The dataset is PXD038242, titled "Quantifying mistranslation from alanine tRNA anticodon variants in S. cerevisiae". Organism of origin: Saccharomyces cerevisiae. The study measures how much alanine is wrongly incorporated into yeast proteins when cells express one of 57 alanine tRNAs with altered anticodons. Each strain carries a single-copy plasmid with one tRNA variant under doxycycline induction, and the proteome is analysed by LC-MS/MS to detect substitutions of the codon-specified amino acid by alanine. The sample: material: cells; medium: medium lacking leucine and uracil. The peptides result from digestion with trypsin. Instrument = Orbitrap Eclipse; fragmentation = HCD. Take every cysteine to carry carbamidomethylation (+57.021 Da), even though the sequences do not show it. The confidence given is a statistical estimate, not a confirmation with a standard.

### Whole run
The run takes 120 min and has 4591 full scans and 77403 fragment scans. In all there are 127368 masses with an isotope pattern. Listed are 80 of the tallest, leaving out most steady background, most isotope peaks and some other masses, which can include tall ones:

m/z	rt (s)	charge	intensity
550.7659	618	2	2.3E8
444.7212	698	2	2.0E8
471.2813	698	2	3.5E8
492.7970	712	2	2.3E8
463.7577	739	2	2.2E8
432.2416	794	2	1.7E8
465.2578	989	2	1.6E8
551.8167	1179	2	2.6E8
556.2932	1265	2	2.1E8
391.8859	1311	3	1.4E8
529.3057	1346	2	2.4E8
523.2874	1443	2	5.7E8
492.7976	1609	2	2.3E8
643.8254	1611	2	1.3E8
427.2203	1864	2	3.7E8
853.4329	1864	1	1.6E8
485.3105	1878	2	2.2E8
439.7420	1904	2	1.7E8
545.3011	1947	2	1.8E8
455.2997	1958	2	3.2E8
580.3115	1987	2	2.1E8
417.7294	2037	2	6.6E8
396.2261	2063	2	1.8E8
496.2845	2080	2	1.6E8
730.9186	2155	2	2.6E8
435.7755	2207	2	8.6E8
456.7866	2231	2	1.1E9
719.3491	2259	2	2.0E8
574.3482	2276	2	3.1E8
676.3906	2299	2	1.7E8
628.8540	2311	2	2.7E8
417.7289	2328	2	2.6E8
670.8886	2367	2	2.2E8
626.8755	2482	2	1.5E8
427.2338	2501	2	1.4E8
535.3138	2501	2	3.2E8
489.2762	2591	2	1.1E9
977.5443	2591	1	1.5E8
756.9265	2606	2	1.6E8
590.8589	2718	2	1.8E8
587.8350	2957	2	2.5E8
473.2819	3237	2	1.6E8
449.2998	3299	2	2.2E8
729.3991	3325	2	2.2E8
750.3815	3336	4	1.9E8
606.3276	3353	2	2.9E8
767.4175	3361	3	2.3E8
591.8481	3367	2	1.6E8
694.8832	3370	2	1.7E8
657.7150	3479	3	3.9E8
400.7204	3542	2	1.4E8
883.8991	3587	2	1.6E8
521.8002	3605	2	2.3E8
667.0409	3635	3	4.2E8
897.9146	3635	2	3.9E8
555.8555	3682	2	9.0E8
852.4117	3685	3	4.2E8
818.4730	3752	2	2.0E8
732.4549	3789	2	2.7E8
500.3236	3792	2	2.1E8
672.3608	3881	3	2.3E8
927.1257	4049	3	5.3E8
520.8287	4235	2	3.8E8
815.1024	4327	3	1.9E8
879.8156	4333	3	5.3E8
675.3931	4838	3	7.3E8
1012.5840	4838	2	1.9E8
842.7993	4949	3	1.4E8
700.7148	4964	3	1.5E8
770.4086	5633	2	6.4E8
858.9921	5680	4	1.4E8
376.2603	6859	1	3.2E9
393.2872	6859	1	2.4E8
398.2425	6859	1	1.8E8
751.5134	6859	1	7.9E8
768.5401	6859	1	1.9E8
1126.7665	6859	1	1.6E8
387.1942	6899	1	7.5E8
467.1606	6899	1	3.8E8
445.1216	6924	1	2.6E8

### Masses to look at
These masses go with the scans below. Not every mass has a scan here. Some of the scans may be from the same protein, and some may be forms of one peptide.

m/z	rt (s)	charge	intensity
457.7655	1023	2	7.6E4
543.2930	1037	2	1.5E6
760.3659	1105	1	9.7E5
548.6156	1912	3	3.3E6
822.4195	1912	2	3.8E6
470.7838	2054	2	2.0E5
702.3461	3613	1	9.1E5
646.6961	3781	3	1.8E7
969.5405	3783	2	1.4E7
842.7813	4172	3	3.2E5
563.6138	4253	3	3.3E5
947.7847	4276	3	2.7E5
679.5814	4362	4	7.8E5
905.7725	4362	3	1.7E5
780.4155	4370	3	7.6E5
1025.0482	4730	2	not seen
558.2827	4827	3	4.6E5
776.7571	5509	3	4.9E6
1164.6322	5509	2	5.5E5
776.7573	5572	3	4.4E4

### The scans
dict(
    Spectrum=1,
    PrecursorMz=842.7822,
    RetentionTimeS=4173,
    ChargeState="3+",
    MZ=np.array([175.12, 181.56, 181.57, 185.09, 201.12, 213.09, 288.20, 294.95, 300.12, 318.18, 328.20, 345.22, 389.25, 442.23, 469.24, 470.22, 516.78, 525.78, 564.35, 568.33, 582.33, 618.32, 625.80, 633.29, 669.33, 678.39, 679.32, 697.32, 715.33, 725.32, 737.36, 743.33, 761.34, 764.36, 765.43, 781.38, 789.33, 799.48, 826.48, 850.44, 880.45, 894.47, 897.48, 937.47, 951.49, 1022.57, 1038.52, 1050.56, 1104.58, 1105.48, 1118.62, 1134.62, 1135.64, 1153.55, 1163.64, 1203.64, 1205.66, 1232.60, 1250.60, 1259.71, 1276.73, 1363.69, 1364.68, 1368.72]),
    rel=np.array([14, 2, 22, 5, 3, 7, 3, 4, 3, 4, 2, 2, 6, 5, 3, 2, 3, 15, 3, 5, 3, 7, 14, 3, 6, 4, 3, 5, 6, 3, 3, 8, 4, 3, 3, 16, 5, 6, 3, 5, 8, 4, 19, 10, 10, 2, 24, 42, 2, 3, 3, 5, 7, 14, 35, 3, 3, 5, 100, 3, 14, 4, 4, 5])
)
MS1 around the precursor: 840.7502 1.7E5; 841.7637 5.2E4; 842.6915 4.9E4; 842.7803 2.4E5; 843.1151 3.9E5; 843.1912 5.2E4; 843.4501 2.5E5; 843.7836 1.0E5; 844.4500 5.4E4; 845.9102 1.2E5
Rank 1: ISIIHNSDK[Acetyl]LLPDSGLYNDTLR
Reliability: confident, 99%
Matched peaks:
* 175.12 = y1
* 185.09 = internal PD-CO
* 201.12 = b2
* 213.09 = internal PD
* 288.20 = y2
* 300.12 = internal PDS
* 389.25 = y3
* 470.22 = internal PDSGL
* 516.78 = b9-H2O^2
* 525.78 = b9^2
* 564.35 = b5
* 582.33 = b10^2
* 618.32 = y5
* 625.80 = y11^2
* 678.39 = b6
* 764.36 = y6-NH3
* 765.43 = b7
* 781.38 = y6
* 880.45 = b8
* 894.47 = y7
* 951.49 = y8
* 1022.57 = a9
* 1038.52 = y9
* 1050.56 = b9
* 1153.55 = y10
* 1163.64 = b10
* 1232.60 = y11-H2O
* 1250.60 = y11
* 1259.71 = b11-NH3
* 1276.73 = b11
* 1363.69 = y12
* 1364.68 = y12 isotope

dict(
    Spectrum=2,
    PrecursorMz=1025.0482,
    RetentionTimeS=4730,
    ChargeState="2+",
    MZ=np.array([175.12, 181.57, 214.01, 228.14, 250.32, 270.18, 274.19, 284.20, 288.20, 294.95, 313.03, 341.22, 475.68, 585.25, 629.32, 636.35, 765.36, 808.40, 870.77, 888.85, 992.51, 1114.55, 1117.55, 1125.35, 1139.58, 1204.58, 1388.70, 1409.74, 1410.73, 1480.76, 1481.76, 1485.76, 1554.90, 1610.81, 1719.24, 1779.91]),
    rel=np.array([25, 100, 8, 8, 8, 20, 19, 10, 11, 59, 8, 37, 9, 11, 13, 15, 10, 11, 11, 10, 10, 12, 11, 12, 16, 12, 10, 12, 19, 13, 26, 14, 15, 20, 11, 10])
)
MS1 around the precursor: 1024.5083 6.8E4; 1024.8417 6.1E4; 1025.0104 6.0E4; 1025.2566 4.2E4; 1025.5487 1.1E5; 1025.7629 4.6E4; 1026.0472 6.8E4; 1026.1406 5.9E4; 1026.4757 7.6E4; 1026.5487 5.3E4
Rank 1: VK[Acetyl]AVEAGNVFAIGDVTNFR
Reliability: probable, 85%
Also possible: [Acetyl]-VKAVEAGNVFAIGDVTNFR - unlikely, 10%
Matched peaks, taking the likeliest candidate:
* 175.12 = y1
* 270.18 = b2
* 341.22 = b3
* 636.35 = y5
* 808.40 = y7
* 992.51 = y9
* 1139.58 = y10
* 1480.76 = y14
* 1779.91 = y17

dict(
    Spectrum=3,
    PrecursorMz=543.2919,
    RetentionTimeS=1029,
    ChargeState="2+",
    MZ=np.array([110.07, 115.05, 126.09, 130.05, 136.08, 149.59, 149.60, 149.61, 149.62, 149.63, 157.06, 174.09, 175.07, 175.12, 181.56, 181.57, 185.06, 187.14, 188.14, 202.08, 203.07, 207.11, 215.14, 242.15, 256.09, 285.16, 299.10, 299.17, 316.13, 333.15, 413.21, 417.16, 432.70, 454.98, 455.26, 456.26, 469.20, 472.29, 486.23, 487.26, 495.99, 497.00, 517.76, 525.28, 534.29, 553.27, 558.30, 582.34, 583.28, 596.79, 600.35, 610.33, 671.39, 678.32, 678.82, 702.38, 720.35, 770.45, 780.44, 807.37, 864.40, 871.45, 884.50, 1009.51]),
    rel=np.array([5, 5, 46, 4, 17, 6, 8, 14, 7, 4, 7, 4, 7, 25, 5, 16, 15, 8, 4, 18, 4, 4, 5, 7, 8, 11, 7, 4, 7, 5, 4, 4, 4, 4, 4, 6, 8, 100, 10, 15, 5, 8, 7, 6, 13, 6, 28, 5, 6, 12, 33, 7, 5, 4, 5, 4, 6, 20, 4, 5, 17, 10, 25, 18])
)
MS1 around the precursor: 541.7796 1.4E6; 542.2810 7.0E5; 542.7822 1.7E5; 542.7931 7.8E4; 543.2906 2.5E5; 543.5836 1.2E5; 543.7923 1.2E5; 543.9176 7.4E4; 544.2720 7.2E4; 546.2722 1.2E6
Rank 1: SNNK[Acetyl]QPSLR
Reliability: confident, 99%
Matched peaks:
* 126.09 = K(ac)-NH3 immonium
* 174.09 = a2
* 175.12 = y1
* 185.06 = b2-NH3
* 202.08 = b2
* 285.16 = internal NK[Acetyl]
* 299.10 = b3-NH3
* 299.17 = internal K[Acetyl]Q
* 316.13 = b3
* 413.21 = internal NK[Acetyl]Q
* 455.26 = y4-NH3
* 469.20 = b4-NH3
* 472.29 = y4
* 486.23 = b4
* 534.29 = prec-H2O^2
* 582.34 = y5-H2O
* 600.35 = y5
* 770.45 = y6
* 884.50 = y7

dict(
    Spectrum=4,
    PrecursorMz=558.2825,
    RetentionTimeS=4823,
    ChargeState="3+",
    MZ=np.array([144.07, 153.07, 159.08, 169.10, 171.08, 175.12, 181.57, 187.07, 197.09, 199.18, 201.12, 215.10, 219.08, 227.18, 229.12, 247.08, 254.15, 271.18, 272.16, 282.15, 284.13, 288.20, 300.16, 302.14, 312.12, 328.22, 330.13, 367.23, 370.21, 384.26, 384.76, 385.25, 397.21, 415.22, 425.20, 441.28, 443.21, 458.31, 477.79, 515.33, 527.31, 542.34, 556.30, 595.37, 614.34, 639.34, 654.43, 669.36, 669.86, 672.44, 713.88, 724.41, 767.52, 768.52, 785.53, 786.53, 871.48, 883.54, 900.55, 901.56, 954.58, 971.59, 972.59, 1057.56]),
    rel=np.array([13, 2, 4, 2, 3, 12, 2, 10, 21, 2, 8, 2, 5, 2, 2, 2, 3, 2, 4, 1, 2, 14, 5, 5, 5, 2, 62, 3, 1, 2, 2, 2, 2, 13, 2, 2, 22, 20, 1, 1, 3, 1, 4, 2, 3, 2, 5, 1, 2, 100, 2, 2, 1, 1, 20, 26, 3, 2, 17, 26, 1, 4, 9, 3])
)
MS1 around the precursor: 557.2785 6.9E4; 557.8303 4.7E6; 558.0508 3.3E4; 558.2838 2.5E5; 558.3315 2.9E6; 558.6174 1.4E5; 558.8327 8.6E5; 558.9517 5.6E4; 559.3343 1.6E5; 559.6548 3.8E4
Rank 1: DMAQK[Acetyl]WFEHLGIR
Reliability: probable, 90%
Matched peaks:
* 175.12 = y1
* 219.08 = a2
* 247.08 = b2
* 271.18 = y2-NH3
* 288.20 = y2
* 441.28 = y4-NH3
* 458.31 = y4
* 595.37 = y5
* 614.34 = y9^2
* 669.36 = y10-H2O^2
* 669.86 = y10-NH3^2
* 713.88 = y11^2
* 724.41 = y6
* 871.48 = y7
* 1057.56 = y8

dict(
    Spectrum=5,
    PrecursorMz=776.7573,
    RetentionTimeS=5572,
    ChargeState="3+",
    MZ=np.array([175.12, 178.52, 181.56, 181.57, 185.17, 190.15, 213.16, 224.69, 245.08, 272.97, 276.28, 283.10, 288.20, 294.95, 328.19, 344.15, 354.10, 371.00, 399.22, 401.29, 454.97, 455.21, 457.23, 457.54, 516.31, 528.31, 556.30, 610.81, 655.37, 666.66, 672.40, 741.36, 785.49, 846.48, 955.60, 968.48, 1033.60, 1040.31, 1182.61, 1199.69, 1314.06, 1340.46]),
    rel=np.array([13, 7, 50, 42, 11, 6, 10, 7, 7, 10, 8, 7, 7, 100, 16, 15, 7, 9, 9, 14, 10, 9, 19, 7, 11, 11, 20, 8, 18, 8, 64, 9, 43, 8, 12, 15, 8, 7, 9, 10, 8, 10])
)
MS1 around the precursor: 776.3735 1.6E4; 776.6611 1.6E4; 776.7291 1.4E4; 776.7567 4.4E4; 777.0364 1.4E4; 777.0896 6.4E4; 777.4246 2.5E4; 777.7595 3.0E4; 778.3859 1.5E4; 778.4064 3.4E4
Rank 1: VLDEVVVDNFDQK[Acetyl]LGVDIIR
Reliability: confident, 99%
Matched peaks:
* 175.12 = y1
* 185.17 = a2
* 213.16 = b2
* 288.20 = y2
* 328.19 = b3
* 344.15 = internal DEV
* 401.29 = y3
* 457.23 = b4
* 516.31 = y4
* 556.30 = b5
* 655.37 = b6
* 672.40 = y6
* 785.49 = y7
* 955.60 = y8

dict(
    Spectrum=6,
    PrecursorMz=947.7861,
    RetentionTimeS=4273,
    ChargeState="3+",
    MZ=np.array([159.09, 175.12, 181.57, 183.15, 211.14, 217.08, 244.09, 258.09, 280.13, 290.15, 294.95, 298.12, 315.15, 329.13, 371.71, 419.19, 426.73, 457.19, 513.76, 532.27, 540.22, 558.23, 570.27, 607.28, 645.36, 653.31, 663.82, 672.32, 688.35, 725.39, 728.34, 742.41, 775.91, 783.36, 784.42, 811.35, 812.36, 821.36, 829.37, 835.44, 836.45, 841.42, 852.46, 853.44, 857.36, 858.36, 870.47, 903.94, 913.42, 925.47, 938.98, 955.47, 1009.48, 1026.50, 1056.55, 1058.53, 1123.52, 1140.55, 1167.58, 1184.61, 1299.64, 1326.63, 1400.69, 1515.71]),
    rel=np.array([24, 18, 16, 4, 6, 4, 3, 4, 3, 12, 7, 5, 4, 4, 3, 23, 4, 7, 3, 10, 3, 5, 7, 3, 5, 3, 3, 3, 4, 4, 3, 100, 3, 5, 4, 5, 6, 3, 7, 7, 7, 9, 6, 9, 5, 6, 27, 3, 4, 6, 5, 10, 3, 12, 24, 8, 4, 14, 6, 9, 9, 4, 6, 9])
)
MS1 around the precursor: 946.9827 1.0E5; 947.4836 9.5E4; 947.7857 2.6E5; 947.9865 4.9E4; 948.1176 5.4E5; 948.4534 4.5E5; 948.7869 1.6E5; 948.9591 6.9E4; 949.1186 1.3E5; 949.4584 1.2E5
Rank 1: IPCAQTK[Acetyl]NANWDTDQWQPLIEDR
Reliability: confident, 99%
Matched peaks:
* 159.09 = W immonium
* 175.12 = y1
* 183.15 = a2
* 211.14 = b2
* 217.08 = internal DT
* 244.09 = internal DQ
* 258.09 = internal PC
* 290.15 = y2
* 315.15 = internal QW
* 329.13 = internal PCA
* 371.71 = y6^2
* 419.19 = y3
* 426.73 = y7-H2O^2
* 457.19 = internal PCAQ
* 513.76 = b9^2
* 532.27 = y4
* 558.23 = internal DQWQ
* 570.27 = b5
* 645.36 = y5
* 653.31 = b6-H2O
* 663.82 = b11^2
* 725.39 = y6-NH3
* 728.34 = internal PCAQTK[Acetyl]
* 742.41 = y6
* 829.37 = b14^2
* 841.42 = b7
* 852.46 = y7-H2O
* 853.44 = y7-NH3
* 870.47 = y7
* 955.47 = b8
* 1009.48 = b9-NH3
* 1026.50 = b9
* 1056.55 = y8
* 1123.52 = b10-NH3
* 1140.55 = b10
* 1167.58 = y9-NH3
* 1184.61 = y9
* 1299.64 = y10
* 1326.63 = b11
* 1400.69 = y11
* 1515.71 = y12

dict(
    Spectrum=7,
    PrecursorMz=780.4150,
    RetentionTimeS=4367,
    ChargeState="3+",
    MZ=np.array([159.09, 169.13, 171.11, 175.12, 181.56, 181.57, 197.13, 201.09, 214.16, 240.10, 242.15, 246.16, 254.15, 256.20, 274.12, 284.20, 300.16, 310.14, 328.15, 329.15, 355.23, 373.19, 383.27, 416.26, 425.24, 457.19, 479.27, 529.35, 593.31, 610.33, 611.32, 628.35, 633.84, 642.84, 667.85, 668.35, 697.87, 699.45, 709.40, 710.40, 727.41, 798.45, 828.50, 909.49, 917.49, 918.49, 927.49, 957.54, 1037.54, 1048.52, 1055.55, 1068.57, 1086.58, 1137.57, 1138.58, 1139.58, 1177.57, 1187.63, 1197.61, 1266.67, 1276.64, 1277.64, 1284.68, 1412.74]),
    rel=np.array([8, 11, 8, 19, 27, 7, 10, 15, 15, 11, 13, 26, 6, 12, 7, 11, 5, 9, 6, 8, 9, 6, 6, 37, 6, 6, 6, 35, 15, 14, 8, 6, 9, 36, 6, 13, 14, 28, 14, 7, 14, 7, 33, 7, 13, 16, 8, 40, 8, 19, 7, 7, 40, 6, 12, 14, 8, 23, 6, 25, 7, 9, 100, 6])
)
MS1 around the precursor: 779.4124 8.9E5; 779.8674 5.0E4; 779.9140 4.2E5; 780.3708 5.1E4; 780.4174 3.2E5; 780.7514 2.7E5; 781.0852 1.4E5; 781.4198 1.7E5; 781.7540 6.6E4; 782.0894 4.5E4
Rank 1: QLLSWVAEQPTEEEK[Acetyl]LK[Acetyl]AR
Reliability: probable, 90%
Matched peaks:
* 159.09 = W immonium
* 171.11 = internal VA
* 175.12 = y1
* 201.09 = internal AE
* 214.16 = a2
* 242.15 = b2
* 246.16 = y2
* 256.20 = internal K[Acetyl]L-CO
* 274.12 = internal SW
* 284.20 = internal K[Acetyl]L
* 300.16 = internal EK[Acetyl]
* 310.14 = internal PTE-H2O
* 328.15 = internal PTE
* 329.15 = internal AEQ
* 355.23 = b3
* 373.19 = internal SWV
* 416.26 = y3
* 425.24 = b4-NH3
* 457.19 = internal PTEE
* 479.27 = y7^2
* 529.35 = y4
* 610.33 = b5-H2O
* 611.32 = b5-NH3
* 628.35 = b5
* 633.84 = y10-H2O^2
* 642.84 = y10^2
* 697.87 = y11-H2O^2
* 699.45 = y5
* 709.40 = b6-H2O
* 727.41 = b6
* 798.45 = b7
* 828.50 = y6
* 909.49 = b8-H2O
* 927.49 = b8
* 957.54 = y7
* 1037.54 = b9-H2O
* 1055.55 = b9
* 1068.57 = y8-H2O
* 1086.58 = y8
* 1187.63 = y9
* 1266.67 = y10-H2O
* 1284.68 = y10
* 1412.74 = y11

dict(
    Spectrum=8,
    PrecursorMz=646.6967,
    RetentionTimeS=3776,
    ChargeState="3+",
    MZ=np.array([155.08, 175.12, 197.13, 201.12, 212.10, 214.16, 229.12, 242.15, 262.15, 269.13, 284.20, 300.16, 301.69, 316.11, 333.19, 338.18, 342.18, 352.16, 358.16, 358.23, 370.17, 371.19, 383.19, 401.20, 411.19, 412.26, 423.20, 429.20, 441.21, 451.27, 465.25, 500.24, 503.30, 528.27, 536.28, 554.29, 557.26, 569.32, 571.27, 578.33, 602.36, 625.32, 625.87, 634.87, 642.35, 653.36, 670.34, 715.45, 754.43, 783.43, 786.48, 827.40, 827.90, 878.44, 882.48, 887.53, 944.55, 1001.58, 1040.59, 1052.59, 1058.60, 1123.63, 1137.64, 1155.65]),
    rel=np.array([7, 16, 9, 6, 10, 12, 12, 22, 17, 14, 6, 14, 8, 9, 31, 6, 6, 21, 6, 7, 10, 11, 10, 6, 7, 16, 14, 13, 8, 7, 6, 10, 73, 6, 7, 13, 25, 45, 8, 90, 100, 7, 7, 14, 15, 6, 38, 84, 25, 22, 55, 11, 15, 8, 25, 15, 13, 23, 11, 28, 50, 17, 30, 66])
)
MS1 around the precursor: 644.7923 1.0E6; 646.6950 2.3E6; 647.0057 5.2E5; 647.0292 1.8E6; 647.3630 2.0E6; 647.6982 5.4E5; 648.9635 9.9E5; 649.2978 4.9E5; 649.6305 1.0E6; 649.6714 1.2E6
Rank 1: AAVEEGILPGGGTALVK[Acetyl]ASR
Reliability: confident, 99%
Matched peaks:
* 155.08 = internal PG
* 175.12 = y1
* 201.12 = internal VE-CO
* 212.10 = internal PGG
* 214.16 = a3
* 229.12 = internal VE
* 242.15 = b3
* 262.15 = y2
* 269.13 = internal PGGG
* 284.20 = internal GIL
* 300.16 = internal AVE
* 301.69 = y5^2
* 316.11 = internal EEG
* 333.19 = y3
* 358.16 = internal VEE
* 358.23 = y6^2
* 370.17 = internal PGGGT
* 371.19 = b4
* 429.20 = internal AVEE
* 441.21 = internal PGGGTA
* 500.24 = b5
* 503.30 = y4
* 557.26 = b6
* 569.32 = y12-H2O^2
* 578.33 = y12^2
* 602.36 = y5
* 625.87 = y13-H2O^2
* 634.87 = y13^2
* 642.35 = a7
* 670.34 = b7
* 715.45 = y6
* 783.43 = b8
* 786.48 = y7
* 882.48 = b19^2
* 887.53 = y8
* 944.55 = y9
* 1001.58 = y10
* 1040.59 = y11-H2O
* 1058.60 = y11
* 1137.64 = y12-H2O
* 1155.65 = y12

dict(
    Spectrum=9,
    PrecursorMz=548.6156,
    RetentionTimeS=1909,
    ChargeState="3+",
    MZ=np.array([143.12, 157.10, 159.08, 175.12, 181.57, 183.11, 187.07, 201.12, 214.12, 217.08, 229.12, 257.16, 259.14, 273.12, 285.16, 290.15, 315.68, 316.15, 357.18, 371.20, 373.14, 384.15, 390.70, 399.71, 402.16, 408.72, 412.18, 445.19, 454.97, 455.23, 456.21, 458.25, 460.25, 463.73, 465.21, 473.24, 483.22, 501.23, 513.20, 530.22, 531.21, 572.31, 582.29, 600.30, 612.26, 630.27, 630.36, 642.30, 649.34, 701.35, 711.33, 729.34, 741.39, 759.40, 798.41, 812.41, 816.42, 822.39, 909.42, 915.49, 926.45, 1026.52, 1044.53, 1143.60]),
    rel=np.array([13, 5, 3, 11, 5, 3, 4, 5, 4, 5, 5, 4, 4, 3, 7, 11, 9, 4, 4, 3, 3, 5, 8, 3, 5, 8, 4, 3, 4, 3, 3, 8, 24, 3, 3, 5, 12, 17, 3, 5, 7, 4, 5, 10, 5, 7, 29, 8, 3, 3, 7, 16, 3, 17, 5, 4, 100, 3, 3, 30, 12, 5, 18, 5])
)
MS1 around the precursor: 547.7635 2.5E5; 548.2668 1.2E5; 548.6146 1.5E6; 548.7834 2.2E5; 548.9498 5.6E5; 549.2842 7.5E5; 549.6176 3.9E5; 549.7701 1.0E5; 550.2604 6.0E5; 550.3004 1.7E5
Rank 1: VGGASEVEVGEK[Acetyl]K[Acetyl]DR
Reliability: probable, 90%
Matched peaks:
* 143.12 = K(ac) immonium
* 157.10 = b2
* 159.08 = internal AS
* 175.12 = y1
* 187.07 = internal GE
* 201.12 = internal EV-CO
* 214.12 = b3
* 217.08 = internal SE
* 229.12 = internal EV
* 257.16 = a4
* 273.12 = y2-NH3
* 285.16 = b4
* 290.15 = y2
* 315.68 = y4^2
* 316.15 = internal SEV
* 357.18 = internal GEK[Acetyl]
* 371.20 = y5-H2O^2
* 399.71 = y6-H2O^2
* 408.72 = y6^2
* 445.19 = internal SEVE
* 458.25 = y7^2
* 460.25 = y3
* 473.24 = a6
* 483.22 = b6-H2O
* 501.23 = b6
* 572.31 = y9^2
* 582.29 = b7-H2O
* 600.30 = b7
* 630.36 = y4
* 701.35 = a8
* 711.33 = b8-H2O
* 729.34 = b8
* 741.39 = y5-H2O
* 759.40 = y5
* 798.41 = y6-H2O
* 816.42 = y6
* 915.49 = y7
* 1026.52 = y8-H2O
* 1044.53 = y8
* 1143.60 = y9

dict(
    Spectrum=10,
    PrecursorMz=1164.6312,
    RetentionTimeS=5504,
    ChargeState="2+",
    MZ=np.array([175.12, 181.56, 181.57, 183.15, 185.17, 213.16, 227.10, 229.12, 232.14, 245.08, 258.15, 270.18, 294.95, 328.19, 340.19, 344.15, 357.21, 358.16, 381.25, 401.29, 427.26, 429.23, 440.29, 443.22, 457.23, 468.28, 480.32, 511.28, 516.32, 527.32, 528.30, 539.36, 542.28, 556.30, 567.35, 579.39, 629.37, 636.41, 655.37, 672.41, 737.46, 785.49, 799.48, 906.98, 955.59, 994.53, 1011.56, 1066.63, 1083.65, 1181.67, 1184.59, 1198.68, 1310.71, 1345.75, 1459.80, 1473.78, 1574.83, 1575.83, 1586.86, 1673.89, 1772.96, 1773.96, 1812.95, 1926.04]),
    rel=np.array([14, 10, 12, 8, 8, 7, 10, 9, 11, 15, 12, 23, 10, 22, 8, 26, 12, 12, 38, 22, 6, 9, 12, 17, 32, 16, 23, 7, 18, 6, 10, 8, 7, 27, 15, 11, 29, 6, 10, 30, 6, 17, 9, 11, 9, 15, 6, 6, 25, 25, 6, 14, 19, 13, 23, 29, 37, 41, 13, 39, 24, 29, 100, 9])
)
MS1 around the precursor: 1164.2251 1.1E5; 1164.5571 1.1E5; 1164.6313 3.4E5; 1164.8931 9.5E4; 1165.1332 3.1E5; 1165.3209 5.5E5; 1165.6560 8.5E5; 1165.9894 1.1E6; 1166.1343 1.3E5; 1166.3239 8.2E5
Same neutral mass as scan 5, at another charge. Recurring here: that scan's b5, b6, y1, y3, y4, y6, y7 and y8.
Rank 1: VLDEVVVDNFDQK[Acetyl]LGVDIIR
Reliability: confident, 99%
Matched peaks:
* 175.12 = y1
* 185.17 = a2
* 213.16 = b2
* 229.12 = internal LD
* 245.08 = internal DE
* 270.18 = internal LGV
* 328.19 = b3
* 344.15 = internal DEV
* 358.16 = internal LDE
* 401.29 = y3
* 427.26 = internal EVVV
* 429.23 = a4
* 440.29 = internal K[Acetyl]LGV
* 443.22 = internal DEVV
* 457.23 = b4
* 516.32 = y4
* 528.30 = a5
* 556.30 = b5
* 655.37 = b6
* 672.41 = y6
* 785.49 = y7
* 906.98 = b16^2
* 955.59 = y8
* 1066.63 = y9-NH3
* 1083.65 = y9
* 1181.67 = y10-NH3
* 1198.68 = y10
* 1345.75 = y11
* 1459.80 = y12
* 1574.83 = y13
* 1575.83 = y13 isotope
* 1673.89 = y14
* 1772.96 = y15
* 1773.96 = y15 isotope
* 1812.95 = b16

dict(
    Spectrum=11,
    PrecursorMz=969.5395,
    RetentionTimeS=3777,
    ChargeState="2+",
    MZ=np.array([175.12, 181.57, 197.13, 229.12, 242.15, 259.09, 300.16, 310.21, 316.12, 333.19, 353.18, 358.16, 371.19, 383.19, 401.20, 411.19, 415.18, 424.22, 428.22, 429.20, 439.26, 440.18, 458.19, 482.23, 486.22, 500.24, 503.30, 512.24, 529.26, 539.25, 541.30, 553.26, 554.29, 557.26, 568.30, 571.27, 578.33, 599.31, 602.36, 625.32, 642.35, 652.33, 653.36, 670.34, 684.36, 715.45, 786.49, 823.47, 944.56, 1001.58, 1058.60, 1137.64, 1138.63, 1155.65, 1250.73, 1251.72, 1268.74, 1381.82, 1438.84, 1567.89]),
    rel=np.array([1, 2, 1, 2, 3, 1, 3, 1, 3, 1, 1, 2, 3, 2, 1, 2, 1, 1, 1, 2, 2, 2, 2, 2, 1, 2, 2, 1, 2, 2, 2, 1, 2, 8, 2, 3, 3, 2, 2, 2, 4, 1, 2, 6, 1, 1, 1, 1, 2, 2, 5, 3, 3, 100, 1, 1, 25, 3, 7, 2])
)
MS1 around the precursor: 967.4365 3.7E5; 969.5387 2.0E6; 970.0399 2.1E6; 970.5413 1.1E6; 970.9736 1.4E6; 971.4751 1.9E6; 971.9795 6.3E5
Same neutral mass as scan 8, at another charge and at about the same time. Shared peaks include that scan's y5, y6, y7, y9, y10, y11, y12 and y12^2.
Rank 1: AAVEEGILPGGGTALVK[Acetyl]ASR
Reliability: confident, 99%
Matched peaks:
* 175.12 = y1
* 229.12 = internal VE
* 242.15 = b3
* 259.09 = internal EE
* 300.16 = internal AVE
* 316.12 = internal EEG
* 333.19 = y3
* 353.18 = b4-H2O
* 358.16 = internal VEE
* 371.19 = b4
* 415.18 = internal VEEG
* 429.20 = internal AVEE
* 482.23 = b5-H2O
* 500.24 = b5
* 503.30 = y4
* 529.26 = a6
* 539.25 = b6-H2O
* 557.26 = b6
* 578.33 = y12^2
* 602.36 = y5
* 642.35 = a7
* 652.33 = b7-H2O
* 670.34 = b7
* 715.45 = y6
* 786.49 = y7
* 944.56 = y9
* 1001.58 = y10
* 1058.60 = y11
* 1137.64 = y12-H2O
* 1138.63 = y12-NH3
* 1155.65 = y12
* 1250.73 = y13-H2O
* 1251.72 = y13-NH3
* 1268.74 = y13
* 1381.82 = y14
* 1438.84 = y15
* 1567.89 = y16

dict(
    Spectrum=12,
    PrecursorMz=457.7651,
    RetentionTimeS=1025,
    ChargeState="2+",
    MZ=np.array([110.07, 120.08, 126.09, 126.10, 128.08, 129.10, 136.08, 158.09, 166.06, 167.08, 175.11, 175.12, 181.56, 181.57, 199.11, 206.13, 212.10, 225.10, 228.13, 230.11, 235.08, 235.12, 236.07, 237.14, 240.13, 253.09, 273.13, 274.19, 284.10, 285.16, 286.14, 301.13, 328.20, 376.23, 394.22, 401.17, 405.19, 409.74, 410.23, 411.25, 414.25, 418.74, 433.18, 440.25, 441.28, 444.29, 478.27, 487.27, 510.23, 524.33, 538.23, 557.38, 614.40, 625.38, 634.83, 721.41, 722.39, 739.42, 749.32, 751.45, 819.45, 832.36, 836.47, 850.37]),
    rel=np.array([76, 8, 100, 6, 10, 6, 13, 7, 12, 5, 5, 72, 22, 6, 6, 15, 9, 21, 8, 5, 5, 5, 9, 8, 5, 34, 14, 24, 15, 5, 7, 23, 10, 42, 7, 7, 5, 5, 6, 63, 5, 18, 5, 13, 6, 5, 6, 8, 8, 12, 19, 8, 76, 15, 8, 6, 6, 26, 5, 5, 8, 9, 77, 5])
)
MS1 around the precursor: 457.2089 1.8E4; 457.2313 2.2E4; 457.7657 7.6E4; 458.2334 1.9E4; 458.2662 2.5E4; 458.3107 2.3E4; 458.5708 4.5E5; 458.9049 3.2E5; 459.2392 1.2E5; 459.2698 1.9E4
Rank 1: YHGLVK[Acetyl]R
Reliability: probable, 90%
Matched peaks:
* 110.07 = H immonium
* 126.09 = K(ac)-NH3 immonium
* 136.08 = Y immonium
* 158.09 = y1-NH3
* 175.12 = y1
* 273.13 = a2
* 301.13 = b2
* 328.20 = y2-NH3
* 376.23 = y6^2
* 444.29 = y3
* 557.38 = y4
* 614.40 = y5
* 722.39 = b6-H2O
* 751.45 = y6

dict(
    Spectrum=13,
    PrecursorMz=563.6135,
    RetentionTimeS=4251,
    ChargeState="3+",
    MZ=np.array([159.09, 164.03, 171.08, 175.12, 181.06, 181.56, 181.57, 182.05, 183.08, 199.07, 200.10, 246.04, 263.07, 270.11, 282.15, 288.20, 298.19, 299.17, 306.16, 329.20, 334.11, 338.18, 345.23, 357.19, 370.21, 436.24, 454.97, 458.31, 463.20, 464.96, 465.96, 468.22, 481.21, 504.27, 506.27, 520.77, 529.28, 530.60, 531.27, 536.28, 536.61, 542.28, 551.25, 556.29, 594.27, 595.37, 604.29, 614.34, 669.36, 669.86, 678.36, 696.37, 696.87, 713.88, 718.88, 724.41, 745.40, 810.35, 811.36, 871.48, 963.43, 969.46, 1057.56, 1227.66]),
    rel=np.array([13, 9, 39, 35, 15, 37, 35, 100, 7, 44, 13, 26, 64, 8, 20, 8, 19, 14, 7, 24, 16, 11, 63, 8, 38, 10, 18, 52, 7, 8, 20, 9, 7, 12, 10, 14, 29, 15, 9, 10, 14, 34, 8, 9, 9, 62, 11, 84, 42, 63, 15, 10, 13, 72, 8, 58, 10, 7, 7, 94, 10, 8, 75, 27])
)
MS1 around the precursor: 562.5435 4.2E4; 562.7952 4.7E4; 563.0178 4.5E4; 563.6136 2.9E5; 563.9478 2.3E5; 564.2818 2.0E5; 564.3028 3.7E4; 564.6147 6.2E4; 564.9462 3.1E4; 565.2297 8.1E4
Relative to scan 4, this peptide measures about 15.99 Da heavier. The peaks in common include scan 4's y2, y4, y5, y6, y7, y8, y9^2 and y11^2. Moved by the same mass: scan 4's b2 to 263.07.
Rank 1: DM[Oxidation]AQK[Acetyl]WFEHLGIR
Reliability: confident, 99%
Matched peaks:
* 159.09 = W immonium
* 175.12 = y1
* 199.07 = b2-CH4SO
* 200.10 = internal AQ
* 263.07 = b2
* 270.11 = b3-CH4SO
* 288.20 = y2
* 298.19 = y5^2
* 299.17 = internal QK[Acetyl]
* 329.20 = internal K[Acetyl]W-CO
* 334.11 = b3
* 345.23 = y3
* 357.19 = internal K[Acetyl]W
* 370.21 = internal AQK[Acetyl]
* 436.24 = y7^2
* 458.31 = y4
* 463.20 = internal WFE
* 520.77 = y8-NH3^2
* 529.28 = y8^2
* 542.28 = prec-CH4SO^3
* 556.29 = internal AQK[Acetyl]W
* 595.37 = y5
* 614.34 = y9^2
* 669.36 = y10-H2O^2
* 669.86 = y10-NH3^2
* 678.36 = y10^2
* 713.88 = y11^2
* 724.41 = y6
* 871.48 = y7
* 1057.56 = y8
* 1227.66 = y9

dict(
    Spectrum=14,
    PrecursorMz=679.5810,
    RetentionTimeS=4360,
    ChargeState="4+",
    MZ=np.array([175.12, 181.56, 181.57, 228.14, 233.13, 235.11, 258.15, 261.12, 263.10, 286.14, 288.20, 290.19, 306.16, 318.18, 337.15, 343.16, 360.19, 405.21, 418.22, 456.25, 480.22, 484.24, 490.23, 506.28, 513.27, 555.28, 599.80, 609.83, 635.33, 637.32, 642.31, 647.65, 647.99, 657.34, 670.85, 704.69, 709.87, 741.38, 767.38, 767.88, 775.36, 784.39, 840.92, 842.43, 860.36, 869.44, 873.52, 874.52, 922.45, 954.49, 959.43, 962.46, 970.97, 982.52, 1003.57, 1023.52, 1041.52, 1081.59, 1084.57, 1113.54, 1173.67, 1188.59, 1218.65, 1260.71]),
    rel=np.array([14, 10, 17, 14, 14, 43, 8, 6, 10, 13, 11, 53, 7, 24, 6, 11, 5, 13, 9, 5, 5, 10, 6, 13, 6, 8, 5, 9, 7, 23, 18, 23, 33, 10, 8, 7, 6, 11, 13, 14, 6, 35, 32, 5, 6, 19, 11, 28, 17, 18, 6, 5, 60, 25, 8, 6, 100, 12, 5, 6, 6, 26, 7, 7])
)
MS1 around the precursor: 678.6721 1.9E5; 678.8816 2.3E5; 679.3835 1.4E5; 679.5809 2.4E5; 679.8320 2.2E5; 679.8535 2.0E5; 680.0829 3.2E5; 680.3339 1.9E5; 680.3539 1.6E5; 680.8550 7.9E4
Rank 1: DFGK[Acetyl]DK[Acetyl]PYFDAEHVIQVSHGWR
Reliability: probable, 85%
Matched peaks:
* 175.12 = y1
* 235.11 = a2
* 263.10 = b2
* 343.16 = internal GK[Acetyl]D
* 418.22 = y3
* 456.25 = internal K[Acetyl]DK[Acetyl]
* 490.23 = b4
* 513.27 = internal GK[Acetyl]DK[Acetyl]
* 555.28 = y4
* 599.80 = y19^4
* 609.83 = y10^2
* 642.31 = y5
* 647.65 = y16^3
* 647.99 = y16^3 isotope
* 709.87 = y12^2
* 741.38 = y6
* 767.38 = y13^2
* 767.88 = y13^2 isotope
* 775.36 = b6
* 840.92 = y14^2
* 869.44 = y7
* 922.45 = y15^2
* 962.46 = y16-NH3^2
* 970.97 = y16^2
* 982.52 = y8
* 1081.59 = y9
* 1113.54 = y18^2
* 1218.65 = y10

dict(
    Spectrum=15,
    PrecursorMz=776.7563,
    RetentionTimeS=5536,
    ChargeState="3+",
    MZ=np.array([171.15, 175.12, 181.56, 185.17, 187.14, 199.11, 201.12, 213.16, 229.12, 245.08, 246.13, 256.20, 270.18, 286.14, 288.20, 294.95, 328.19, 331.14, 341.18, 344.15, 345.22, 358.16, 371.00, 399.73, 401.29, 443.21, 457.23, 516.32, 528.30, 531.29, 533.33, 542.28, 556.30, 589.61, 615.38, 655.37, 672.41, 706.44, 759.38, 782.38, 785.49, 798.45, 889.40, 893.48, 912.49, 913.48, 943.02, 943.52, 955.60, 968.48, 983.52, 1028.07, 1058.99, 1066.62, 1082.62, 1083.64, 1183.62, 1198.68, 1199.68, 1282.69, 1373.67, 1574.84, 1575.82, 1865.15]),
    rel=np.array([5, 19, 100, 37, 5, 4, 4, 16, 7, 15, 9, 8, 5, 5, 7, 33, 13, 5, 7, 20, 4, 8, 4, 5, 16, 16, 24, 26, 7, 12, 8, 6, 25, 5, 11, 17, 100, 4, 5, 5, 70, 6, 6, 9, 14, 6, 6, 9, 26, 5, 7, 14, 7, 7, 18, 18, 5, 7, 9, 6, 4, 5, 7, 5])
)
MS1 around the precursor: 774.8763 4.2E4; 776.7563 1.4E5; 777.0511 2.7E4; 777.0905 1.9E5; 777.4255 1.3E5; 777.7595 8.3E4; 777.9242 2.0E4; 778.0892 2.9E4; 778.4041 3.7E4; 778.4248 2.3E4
The same neutral mass as scan 10, in a different charge state. The peaks in common include scan 10's b6, y1, y3, y4, y6, y7, y8 and y10.
Rank 1: VLDEVVVDNFDQK[Acetyl]LGVDIIR
Reliability: confident, 99%
Matched peaks:
* 175.12 = y1
* 185.17 = a2
* 201.12 = internal LD-CO
* 213.16 = b2
* 229.12 = internal LD
* 245.08 = internal DE
* 270.18 = internal LGV
* 288.20 = y2
* 328.19 = b3
* 344.15 = internal DEV
* 358.16 = internal LDE
* 401.29 = y3
* 443.21 = internal DEVV
* 457.23 = b4
* 516.32 = y4
* 528.30 = a5
* 533.33 = y9-H2O^2
* 556.30 = b5
* 615.38 = y5
* 655.37 = b6
* 672.41 = y6
* 785.49 = y7
* 955.60 = y8
* 983.52 = b9
* 1066.62 = y9-NH3
* 1198.68 = y10
* 1199.68 = y10 isotope
* 1373.67 = b12

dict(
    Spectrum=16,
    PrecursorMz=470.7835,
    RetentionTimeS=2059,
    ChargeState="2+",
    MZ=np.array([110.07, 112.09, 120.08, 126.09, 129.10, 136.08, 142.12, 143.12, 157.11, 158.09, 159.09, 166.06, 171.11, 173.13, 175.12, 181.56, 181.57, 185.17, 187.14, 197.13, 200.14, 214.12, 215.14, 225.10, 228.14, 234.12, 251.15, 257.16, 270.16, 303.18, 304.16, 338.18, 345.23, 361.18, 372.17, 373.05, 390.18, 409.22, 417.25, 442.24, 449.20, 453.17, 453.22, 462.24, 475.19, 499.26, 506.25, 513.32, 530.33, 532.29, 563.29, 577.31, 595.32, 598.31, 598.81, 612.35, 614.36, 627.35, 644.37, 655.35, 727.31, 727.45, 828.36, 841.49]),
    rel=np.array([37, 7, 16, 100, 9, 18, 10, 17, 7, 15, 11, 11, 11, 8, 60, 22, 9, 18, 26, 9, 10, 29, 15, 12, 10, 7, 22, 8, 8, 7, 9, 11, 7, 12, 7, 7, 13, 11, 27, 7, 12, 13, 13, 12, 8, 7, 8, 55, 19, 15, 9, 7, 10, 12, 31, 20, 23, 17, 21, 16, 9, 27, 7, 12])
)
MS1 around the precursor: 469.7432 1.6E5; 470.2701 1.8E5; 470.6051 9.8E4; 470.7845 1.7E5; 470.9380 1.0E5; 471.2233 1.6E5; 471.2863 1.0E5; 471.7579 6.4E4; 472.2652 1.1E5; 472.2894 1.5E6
Rank 1: VNLTPIQR
Reliability: probable, 95%
Matched peaks:
* 112.09 = R-NH3 immonium
* 157.11 = y1-H2O
* 158.09 = y1-NH3
* 175.12 = y1
* 214.12 = b2
* 257.16 = y4^2
* 303.18 = y2
* 513.32 = y4
* 614.36 = y5
* 727.45 = y6
* 841.49 = y7

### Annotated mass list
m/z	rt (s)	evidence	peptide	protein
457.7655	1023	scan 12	YHGLVK[Acetyl]R	AIF1
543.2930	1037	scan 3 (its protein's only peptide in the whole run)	SNNK[Acetyl]QPSLR	VPS60 (rests on one peptide)
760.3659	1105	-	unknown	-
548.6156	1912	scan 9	VGGASEVEVGEK[Acetyl]K[Acetyl]DR	HSP60
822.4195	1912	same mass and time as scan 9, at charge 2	VGGASEVEVGEK[Acetyl]K[Acetyl]DR	HSP60
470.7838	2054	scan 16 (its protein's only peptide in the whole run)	VNLTPIQR	CDC15 (rests on one peptide)
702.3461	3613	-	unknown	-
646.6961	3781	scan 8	AAVEEGILPGGGTALVK[Acetyl]ASR	HSP60
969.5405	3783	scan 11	AAVEEGILPGGGTALVK[Acetyl]ASR	HSP60
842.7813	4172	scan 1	ISIIHNSDK[Acetyl]LLPDSGLYNDTLR	AIF1
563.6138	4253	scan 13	DM[Oxidation]AQK[Acetyl]WFEHLGIR	GPP2
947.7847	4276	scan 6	IPCAQTK[Acetyl]NANWDTDQWQPLIEDR	NAM7
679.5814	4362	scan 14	DFGK[Acetyl]DK[Acetyl]PYFDAEHVIQVSHGWR	GPP2
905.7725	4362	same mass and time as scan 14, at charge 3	DFGK[Acetyl]DK[Acetyl]PYFDAEHVIQVSHGWR	GPP2
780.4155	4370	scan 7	QLLSWVAEQPTEEEK[Acetyl]LK[Acetyl]AR	NAM7
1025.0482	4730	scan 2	VK[Acetyl]AVEAGNVFAIGDVTNFR (site uncertain)	AIF1
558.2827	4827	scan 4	DMAQK[Acetyl]WFEHLGIR	GPP2
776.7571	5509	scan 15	VLDEVVVDNFDQK[Acetyl]LGVDIIR	HSP60
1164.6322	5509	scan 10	VLDEVVVDNFDQK[Acetyl]LGVDIIR	HSP60
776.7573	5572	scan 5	VLDEVVVDNFDQK[Acetyl]LGVDIIR	HSP60

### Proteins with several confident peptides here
- Scans 1, 2 and 12: 3 peptides of Apoptosis-inducing factor 1 (AIF1, P52923). These scans cover residues 171-192 and 270-295 of its 378 residues.
- Scans 4, 13 and 14: 2 peptides of Glycerol-1-phosphate phosphohydrolase 2 (GPP2, P40106). These scans cover residues 36-57 and 120-132 of its 250 residues.
- Scans 5, 8, 9, 10, 11 and 15: 3 peptides of Heat shock protein 60, mitochondrial (HSP60, P19882). These scans cover residues 403-417 and 427-466 of its 572 residues.
- Scans 6 and 7: 2 peptides of ATP-dependent helicase NAM7 (NAM7, P30771). These scans cover residues 150-191 of its 971 residues.